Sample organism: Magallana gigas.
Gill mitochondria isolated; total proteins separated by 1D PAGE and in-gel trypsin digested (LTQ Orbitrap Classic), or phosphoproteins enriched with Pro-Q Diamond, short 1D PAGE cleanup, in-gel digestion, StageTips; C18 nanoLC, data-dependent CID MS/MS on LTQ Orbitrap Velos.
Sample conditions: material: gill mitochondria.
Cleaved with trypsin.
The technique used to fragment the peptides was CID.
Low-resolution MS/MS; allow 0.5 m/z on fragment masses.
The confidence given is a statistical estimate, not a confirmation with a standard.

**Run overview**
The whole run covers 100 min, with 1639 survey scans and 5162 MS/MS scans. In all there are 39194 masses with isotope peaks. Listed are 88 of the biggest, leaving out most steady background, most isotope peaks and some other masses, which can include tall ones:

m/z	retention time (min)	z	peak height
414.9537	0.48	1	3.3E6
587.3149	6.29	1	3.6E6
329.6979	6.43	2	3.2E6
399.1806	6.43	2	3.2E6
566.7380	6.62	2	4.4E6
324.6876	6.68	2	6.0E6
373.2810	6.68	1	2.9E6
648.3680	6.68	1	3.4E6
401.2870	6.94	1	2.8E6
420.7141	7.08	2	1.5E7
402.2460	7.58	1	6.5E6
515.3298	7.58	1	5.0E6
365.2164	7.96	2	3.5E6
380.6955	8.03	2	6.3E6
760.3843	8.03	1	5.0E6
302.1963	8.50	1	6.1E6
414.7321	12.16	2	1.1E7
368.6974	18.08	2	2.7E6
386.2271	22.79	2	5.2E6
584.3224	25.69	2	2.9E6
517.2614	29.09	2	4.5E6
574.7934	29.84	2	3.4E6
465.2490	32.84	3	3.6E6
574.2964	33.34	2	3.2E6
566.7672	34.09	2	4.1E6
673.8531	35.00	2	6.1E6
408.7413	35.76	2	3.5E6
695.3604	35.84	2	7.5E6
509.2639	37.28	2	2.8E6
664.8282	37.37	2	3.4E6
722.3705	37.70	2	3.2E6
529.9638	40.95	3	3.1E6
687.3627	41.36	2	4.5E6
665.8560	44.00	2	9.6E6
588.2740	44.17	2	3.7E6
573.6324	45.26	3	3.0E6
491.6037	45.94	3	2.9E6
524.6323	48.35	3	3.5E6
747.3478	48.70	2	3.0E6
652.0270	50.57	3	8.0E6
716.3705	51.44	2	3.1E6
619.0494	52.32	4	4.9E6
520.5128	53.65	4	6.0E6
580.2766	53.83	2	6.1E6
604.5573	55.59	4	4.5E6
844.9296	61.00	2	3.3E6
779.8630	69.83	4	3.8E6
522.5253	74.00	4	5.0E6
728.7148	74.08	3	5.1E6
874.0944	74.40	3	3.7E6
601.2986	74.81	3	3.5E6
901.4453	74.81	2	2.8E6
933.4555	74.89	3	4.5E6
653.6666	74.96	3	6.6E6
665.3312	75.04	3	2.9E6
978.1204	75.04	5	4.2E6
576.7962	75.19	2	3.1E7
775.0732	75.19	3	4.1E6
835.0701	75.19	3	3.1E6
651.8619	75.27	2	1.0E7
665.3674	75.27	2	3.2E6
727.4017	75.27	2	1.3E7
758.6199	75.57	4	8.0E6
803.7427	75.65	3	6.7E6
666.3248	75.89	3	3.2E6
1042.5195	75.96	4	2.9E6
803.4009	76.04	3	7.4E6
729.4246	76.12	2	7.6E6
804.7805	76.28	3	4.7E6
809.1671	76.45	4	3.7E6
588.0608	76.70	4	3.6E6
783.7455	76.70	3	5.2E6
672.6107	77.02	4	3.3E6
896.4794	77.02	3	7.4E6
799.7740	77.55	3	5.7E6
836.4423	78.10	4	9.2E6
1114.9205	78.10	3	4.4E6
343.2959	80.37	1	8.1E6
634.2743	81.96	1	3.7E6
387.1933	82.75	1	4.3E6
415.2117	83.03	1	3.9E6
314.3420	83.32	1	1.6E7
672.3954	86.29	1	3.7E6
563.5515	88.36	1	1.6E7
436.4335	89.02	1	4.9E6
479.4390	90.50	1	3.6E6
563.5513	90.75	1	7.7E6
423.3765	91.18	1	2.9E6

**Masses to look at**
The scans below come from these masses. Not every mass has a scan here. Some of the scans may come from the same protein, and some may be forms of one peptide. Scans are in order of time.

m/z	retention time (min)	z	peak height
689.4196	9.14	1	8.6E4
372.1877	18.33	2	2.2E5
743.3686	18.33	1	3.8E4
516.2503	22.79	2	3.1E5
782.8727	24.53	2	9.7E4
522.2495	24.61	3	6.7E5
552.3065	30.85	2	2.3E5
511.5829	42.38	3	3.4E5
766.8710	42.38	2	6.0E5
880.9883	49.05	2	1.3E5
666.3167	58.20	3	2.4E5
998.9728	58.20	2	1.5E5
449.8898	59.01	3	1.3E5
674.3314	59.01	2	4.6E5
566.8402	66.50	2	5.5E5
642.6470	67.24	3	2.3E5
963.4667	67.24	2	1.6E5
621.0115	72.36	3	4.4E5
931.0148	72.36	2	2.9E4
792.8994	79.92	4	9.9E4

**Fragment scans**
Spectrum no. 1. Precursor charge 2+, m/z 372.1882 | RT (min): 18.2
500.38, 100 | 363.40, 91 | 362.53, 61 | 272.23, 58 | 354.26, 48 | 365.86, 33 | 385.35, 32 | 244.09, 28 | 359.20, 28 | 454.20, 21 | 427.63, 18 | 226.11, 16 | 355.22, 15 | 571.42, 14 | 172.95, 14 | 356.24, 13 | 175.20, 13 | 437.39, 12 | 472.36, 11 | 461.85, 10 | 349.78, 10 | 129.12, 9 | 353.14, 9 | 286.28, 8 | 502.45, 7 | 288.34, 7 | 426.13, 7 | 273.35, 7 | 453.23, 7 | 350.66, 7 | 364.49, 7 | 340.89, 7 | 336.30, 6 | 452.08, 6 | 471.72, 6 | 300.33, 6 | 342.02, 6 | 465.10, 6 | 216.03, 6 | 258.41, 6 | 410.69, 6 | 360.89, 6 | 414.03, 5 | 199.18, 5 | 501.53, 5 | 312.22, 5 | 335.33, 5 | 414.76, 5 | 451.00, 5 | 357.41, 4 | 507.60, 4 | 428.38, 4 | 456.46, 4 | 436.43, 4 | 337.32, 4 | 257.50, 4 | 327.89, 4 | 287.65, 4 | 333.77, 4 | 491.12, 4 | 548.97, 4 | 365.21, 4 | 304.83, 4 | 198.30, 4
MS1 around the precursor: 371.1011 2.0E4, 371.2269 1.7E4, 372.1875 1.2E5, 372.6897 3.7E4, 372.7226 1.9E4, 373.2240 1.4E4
Candidates, best first:
- DGADIPR	firm, 98%
Source protein: Cadherin domain-containing protein (A0A8W8I323, Magallana gigas)
Interpreted peaks:
175.20: y1
226.11: b3-H2O
244.09: b3
272.23: y2
359.20: b4
363.40: precursor-H2O(2+)
385.35: y3
454.20: b5-H2O
472.36: b5
500.38: y4
501.53: y4 M+1
571.42: y5

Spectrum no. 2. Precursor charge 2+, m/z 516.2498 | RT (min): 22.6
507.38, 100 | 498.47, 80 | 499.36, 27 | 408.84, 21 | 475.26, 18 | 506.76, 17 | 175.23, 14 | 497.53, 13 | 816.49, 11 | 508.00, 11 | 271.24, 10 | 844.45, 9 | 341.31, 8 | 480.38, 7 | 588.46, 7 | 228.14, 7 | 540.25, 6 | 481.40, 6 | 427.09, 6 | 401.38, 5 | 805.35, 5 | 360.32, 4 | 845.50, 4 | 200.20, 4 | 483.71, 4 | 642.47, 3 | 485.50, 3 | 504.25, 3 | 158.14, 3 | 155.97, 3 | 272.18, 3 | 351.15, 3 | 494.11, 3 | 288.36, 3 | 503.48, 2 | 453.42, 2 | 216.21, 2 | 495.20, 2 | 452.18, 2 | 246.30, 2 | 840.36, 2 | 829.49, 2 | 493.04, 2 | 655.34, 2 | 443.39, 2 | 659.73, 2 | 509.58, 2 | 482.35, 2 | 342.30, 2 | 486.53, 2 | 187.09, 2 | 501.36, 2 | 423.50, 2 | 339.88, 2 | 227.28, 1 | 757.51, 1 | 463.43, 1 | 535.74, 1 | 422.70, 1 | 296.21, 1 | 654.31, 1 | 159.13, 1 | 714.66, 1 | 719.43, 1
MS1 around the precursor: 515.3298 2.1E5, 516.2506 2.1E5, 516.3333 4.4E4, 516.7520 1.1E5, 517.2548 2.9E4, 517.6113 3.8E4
Candidates, best first:
- QSPMLDNAR	firm, 99%
Source protein: Cadherin domain-containing protein (A0A8W8I323, Magallana gigas)
Interpreted peaks:
158.14: y1-NH3
175.23: y1
216.21: b2
228.14: y2-H2O
360.32: y3
408.84: y7(2+)
475.26: y4
507.38: precursor-H2O(2+)
540.25: b5-NH3
588.46: y5
816.49: y7

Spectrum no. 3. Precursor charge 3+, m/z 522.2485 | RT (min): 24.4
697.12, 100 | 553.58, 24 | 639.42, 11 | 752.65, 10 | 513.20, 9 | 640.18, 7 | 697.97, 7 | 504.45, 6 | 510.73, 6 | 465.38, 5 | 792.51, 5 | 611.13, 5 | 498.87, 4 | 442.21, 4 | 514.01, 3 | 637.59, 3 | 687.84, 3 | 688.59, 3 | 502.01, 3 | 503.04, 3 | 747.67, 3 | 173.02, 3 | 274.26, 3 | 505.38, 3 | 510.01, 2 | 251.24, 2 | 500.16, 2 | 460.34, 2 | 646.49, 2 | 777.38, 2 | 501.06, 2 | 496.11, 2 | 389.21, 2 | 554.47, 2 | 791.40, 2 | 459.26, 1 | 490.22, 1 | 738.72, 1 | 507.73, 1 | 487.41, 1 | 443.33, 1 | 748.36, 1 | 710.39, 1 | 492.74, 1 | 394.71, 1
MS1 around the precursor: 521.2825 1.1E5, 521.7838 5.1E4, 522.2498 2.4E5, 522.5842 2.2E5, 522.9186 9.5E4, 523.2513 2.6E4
Candidates, best first:
- ATDGDTRAPYNEVR	firm, 99%
Source protein: Cadherin domain-containing protein (A0A8W8I323, Magallana gigas)
Interpreted peaks:
173.02: b2
274.26: y2
442.21: b5-H2O
443.33: b5-H2O M+1
460.34: b5
553.58: y9(2+)
639.42: y11(2+)
697.12: y12(2+)

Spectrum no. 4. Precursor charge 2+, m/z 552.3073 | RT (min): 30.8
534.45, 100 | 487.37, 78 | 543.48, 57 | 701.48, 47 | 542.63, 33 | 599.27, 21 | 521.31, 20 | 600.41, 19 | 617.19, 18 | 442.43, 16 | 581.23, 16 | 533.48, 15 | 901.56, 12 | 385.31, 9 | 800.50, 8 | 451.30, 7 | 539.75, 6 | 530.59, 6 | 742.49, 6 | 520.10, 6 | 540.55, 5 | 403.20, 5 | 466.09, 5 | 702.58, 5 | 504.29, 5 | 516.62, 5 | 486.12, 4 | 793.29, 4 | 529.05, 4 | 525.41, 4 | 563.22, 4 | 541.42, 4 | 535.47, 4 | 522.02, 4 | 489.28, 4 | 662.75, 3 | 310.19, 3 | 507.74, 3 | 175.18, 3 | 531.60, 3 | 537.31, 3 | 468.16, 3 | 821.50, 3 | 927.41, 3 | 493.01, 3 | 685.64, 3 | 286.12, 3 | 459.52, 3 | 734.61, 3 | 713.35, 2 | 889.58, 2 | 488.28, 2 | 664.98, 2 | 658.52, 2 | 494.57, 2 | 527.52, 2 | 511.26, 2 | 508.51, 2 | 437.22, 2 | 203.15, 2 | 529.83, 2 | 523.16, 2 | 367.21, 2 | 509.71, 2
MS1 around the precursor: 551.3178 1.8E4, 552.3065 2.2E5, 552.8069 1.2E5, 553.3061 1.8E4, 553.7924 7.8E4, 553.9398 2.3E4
Candidates, best first:
- TTTVTIPNTR	firm, 99%
Source protein: a variant or close relative of Cadherin domain-containing protein (A0A8W8I323, Magallana gigas)
Interpreted peaks:
203.15: b2
286.12: b3-H2O
385.31: b4-H2O
403.20: b4
442.43: y8-H2O(2+)
451.30: y8(2+)
487.37: y4
488.28: y4 M+1
504.29: b5
543.48: precursor-H2O(2+)
599.27: b6-H2O
600.41: y5
701.48: y6
702.58: y6 M+1
800.50: y7
901.56: y8

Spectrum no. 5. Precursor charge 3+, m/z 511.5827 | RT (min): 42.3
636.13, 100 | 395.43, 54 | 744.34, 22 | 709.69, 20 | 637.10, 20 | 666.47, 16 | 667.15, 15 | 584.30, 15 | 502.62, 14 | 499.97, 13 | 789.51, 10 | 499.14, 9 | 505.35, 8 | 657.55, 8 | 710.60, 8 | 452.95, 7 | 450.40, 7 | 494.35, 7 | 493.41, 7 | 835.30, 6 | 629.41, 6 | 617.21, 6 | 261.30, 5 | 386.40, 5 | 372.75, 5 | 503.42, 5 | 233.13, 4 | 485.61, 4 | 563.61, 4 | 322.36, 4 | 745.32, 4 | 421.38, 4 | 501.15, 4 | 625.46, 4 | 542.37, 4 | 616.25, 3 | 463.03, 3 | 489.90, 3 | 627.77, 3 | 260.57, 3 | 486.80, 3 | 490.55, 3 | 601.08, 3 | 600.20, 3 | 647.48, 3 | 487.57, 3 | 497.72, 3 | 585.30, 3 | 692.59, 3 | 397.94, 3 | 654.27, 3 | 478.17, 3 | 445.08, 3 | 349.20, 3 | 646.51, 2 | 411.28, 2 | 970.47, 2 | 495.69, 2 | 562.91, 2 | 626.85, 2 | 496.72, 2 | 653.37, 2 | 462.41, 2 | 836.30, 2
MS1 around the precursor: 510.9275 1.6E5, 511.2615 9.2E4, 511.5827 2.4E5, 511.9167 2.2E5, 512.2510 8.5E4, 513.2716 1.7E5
Candidates, best first:
- VQASDQDPELQFR	firm, 99%
Source protein: a variant or close relative of Cadherin domain-containing protein (A0A8W8I323, Magallana gigas)
Interpreted peaks:
322.36: y2
372.75: b7(2+)
395.43: y6(2+)
450.40: y3
452.95: y7(2+)
542.37: b10(2+)
629.41: b6
653.37: y11(2+)
744.34: b7
745.32: b7 M+1
789.51: y6
970.47: b9

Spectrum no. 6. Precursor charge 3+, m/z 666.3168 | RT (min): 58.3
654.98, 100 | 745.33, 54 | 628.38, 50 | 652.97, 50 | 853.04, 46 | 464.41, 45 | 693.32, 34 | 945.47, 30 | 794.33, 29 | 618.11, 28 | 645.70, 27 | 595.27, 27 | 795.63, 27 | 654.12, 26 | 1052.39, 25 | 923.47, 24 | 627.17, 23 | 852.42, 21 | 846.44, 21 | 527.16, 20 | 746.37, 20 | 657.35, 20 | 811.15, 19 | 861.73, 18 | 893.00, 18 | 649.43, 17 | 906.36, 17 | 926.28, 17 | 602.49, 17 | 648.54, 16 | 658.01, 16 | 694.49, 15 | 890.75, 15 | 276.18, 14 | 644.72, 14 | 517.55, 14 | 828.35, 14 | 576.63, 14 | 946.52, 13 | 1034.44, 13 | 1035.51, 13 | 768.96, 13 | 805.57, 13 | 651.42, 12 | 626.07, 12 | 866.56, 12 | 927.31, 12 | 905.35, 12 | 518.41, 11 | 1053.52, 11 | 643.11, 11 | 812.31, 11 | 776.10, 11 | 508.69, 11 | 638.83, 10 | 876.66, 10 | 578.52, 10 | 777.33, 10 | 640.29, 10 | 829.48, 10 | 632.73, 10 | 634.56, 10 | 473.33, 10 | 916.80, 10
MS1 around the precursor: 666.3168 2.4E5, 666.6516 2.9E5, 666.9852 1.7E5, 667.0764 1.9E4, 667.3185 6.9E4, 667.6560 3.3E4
Candidates, best first:
- FQIQDITVEETDNSETK	firm, 99%
Source protein: Spectrin beta chain (CGI_10013845, K1QFR9, Magallana gigas)
Interpreted peaks:
276.18: b2
464.41: b8-H2O(2+) or y4
473.33: b8(2+)
602.49: b10(2+)
652.97: b11(2+)
693.32: y6
694.49: y6 M+1
745.33: b6
746.37: b6 M+1
794.33: y7
811.15: b14(2+)
846.44: b7
866.56: b15-H2O(2+)
923.47: y8
945.47: b8
946.52: b8 M+1
1052.39: y9
1053.52: y9 M+1

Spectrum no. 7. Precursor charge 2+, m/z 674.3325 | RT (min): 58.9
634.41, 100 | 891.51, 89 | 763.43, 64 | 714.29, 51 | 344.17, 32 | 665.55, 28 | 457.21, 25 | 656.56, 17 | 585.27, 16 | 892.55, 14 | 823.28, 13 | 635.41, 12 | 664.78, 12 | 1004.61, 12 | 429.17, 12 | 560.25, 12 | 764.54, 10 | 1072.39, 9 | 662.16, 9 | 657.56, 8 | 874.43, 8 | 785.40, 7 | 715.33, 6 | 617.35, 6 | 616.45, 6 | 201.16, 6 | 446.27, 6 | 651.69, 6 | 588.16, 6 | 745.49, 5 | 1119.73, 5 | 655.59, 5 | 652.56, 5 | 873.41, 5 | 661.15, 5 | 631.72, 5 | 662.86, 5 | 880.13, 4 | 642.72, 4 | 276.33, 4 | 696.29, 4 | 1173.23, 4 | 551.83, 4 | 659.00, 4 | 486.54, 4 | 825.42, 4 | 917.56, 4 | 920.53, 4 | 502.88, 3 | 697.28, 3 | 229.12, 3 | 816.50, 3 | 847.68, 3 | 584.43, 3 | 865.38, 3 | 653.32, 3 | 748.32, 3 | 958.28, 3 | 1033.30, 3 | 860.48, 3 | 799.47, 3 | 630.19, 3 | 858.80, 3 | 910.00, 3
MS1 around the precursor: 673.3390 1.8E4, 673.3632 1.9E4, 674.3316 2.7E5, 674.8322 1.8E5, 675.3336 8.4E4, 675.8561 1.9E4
Candidates, best first:
- DLDIQEPFNTR	firm, 99%
Source protein: a variant or close relative of Cadherin domain-containing protein (A0A8W8I323, Magallana gigas)
Interpreted peaks:
201.16: a2
229.12: b2
276.33: y2
344.17: b3
429.17: a4
446.27: y7(2+)
457.21: b4
502.88: y8(2+)
560.25: y9(2+)
585.27: b5
616.45: y5-H2O
634.41: y5
635.41: y5 M+1
665.55: precursor-H2O(2+)
696.29: b6-H2O
714.29: b6
715.33: b6 M+1
745.49: y6-H2O
763.43: y6
764.54: y6 M+1
873.41: y7-H2O
874.43: y7-NH3
891.51: y7
892.55: y7 M+1
1004.61: y8
1072.39: b9

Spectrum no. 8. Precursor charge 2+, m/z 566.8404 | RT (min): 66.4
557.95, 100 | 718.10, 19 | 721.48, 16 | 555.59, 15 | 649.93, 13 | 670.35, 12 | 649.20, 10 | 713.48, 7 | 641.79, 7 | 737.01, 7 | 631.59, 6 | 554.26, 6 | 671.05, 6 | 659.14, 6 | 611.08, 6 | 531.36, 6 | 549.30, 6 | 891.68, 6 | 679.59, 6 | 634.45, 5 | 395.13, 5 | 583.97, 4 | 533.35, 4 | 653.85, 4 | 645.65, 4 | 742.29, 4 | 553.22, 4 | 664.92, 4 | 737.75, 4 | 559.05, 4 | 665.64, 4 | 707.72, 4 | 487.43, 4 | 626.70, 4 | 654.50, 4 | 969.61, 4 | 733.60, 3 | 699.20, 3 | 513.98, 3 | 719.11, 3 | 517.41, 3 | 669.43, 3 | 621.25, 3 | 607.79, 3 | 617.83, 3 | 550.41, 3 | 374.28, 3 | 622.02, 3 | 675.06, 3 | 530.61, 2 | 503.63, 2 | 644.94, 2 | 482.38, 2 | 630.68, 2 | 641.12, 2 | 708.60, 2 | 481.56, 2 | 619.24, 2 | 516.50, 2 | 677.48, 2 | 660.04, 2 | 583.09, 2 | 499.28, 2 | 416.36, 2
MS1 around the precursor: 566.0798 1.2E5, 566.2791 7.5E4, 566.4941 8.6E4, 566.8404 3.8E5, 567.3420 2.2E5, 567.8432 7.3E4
Candidates, best first:
- QLGLSFLQVK	firm, 99%
Source protein: Cadherin domain-containing protein (A0A8W8I323, Magallana gigas)
Interpreted peaks:
374.28: y3
482.38: b5-NH3
487.43: y4
499.28: b5
557.95: precursor-H2O(2+)
634.45: y5
721.48: y6
969.61: b9-NH3

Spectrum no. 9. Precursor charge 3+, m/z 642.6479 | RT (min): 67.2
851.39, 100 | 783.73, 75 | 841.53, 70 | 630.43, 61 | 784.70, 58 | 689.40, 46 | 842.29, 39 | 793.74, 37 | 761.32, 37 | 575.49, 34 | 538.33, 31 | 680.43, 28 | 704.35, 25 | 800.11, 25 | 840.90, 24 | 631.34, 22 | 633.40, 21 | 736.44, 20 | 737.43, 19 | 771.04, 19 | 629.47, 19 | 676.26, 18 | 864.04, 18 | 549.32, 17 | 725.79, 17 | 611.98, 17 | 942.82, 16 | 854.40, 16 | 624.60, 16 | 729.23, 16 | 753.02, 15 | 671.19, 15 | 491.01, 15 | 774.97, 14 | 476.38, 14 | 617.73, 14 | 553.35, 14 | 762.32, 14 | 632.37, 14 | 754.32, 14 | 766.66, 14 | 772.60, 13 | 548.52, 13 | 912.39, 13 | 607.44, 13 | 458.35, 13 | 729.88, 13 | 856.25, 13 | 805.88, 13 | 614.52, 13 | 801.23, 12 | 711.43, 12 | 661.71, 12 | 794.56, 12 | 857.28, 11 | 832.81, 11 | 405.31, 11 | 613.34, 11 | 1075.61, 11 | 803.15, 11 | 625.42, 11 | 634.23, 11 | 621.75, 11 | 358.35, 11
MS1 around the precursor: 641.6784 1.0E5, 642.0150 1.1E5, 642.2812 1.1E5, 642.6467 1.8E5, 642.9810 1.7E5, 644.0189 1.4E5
Candidates, best first:
- SNALYNLNNAFEVAEEK	firm, 99%
Source protein: Spectrin beta chain (CGI_10013845, K1QFR9, Magallana gigas)
Interpreted peaks:
405.31: y3
476.38: y4
538.33: b10(2+)
549.32: b5
575.49: y5
611.98: b11(2+)
676.26: b12(2+)
689.40: y12(2+)
704.35: y6
725.79: b13(2+)
761.32: b14(2+)
771.04: y13(2+)
851.39: y7
1075.61: b10

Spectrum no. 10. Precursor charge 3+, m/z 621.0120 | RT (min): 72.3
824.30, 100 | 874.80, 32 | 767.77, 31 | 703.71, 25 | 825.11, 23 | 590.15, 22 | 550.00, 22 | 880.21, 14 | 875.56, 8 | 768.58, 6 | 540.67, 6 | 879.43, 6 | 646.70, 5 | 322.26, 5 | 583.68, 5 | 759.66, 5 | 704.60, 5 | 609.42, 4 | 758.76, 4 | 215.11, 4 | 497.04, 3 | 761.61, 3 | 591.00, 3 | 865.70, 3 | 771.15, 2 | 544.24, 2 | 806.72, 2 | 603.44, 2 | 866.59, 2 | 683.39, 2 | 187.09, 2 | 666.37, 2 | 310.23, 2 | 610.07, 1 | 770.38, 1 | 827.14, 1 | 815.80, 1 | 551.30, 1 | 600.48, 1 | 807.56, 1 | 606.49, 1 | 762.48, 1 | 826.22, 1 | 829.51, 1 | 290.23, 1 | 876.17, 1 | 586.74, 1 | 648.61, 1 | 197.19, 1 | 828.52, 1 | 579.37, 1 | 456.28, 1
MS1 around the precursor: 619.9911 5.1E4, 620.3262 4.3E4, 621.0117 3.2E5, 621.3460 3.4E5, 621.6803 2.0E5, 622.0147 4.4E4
Candidates, best first:
- ITLQNIVSGIQDKEFR	firm, 99%
Source protein: Cadherin domain-containing protein (A0A8W8I323, Magallana gigas)
Interpreted peaks:
215.11: b2
322.26: y2
497.04: y8(2+)
550.00: y14(3+)
590.15: y10(2+)
646.70: y11(2+)
703.71: y12(2+)
761.61: b14-H2O(2+)
767.77: y13(2+)
824.30: y14(2+)
874.80: y15(2+)

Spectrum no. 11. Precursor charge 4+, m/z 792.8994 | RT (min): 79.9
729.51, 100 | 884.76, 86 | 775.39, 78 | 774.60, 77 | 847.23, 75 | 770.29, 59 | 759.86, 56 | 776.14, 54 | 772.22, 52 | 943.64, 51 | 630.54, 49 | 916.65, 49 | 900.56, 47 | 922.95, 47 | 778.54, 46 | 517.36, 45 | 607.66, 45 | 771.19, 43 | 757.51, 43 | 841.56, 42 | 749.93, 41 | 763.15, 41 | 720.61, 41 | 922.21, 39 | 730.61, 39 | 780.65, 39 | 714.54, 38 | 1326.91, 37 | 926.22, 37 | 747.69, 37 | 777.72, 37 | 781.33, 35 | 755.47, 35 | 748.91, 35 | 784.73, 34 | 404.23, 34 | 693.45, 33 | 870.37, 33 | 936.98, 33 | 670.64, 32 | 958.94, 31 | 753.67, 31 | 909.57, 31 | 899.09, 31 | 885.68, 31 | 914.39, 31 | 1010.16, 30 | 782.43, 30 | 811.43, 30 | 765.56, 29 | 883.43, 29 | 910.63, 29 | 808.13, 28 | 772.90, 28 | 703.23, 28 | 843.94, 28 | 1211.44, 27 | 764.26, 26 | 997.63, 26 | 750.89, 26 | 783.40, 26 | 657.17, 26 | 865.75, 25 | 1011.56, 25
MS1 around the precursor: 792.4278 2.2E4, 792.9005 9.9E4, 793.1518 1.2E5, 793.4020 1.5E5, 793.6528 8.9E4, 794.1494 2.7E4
Candidates, best first:
- QVQDYETFTSDLLEWIEQTIVILNDR	good, 90%
Source protein: Spectrin beta chain (CGI_10013845, K1QFR9, Magallana gigas)
Interpreted peaks:
404.23: y3
517.36: y4
630.54: y5
729.51: y6
730.61: y6 M+1
943.64: y8
1011.56: b8
1326.91: b22(2+)

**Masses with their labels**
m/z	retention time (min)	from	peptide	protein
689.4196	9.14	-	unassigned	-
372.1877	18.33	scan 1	DGADIPR	Cadherin domain-containing protein (A0A8W8I323)
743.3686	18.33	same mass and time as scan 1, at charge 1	DGADIPR	Cadherin domain-containing protein (A0A8W8I323)
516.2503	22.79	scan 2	QSPMLDNAR	Cadherin domain-containing protein (A0A8W8I323)
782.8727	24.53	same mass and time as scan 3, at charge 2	ATDGDTRAPYNEVR	Cadherin domain-containing protein (A0A8W8I323)
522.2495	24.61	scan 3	ATDGDTRAPYNEVR	Cadherin domain-containing protein (A0A8W8I323)
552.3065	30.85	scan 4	TTTVTIPNTR	a variant or close relative of Cadherin domain-containing protein (A0A8W8I323)
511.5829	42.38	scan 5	VQASDQDPELQFR	a variant or close relative of Cadherin domain-containing protein (A0A8W8I323)
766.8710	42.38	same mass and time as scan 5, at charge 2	VQASDQDPELQFR	a variant or close relative of Cadherin domain-containing protein (A0A8W8I323)
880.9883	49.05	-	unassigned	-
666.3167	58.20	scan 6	FQIQDITVEETDNSETK	Spectrin beta chain (K1QFR9)
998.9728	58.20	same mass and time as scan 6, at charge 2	FQIQDITVEETDNSETK	Spectrin beta chain (K1QFR9)
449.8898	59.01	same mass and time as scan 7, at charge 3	DLDIQEPFNTR	a variant or close relative of Cadherin domain-containing protein (A0A8W8I323)
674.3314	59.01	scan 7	DLDIQEPFNTR	a variant or close relative of Cadherin domain-containing protein (A0A8W8I323)
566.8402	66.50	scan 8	QLGLSFLQVK	Cadherin domain-containing protein (A0A8W8I323)
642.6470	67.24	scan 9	SNALYNLNNAFEVAEEK	Spectrin beta chain (K1QFR9)
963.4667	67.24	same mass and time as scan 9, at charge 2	SNALYNLNNAFEVAEEK	Spectrin beta chain (K1QFR9)
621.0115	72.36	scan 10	ITLQNIVSGIQDKEFR	Cadherin domain-containing protein (A0A8W8I323)
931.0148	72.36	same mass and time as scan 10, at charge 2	ITLQNIVSGIQDKEFR	Cadherin domain-containing protein (A0A8W8I323)
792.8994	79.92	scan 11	QVQDYETFTSDLLEWIEQTIVILNDR	Spectrin beta chain (K1QFR9)

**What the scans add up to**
- Scans 1, 2, 3, 4, 5, 7, 8 and 10: 8 peptides of Cadherin domain-containing protein (A0A8W8I323, Magallana gigas) or of its close relatives.
- Scans 6, 9 and 11: 3 peptides of Spectrin beta chain (CGI_10013845, K1QFR9, Magallana gigas). These scans cover residues 148-164, 219-235 and 294-319 of its 2419 residues.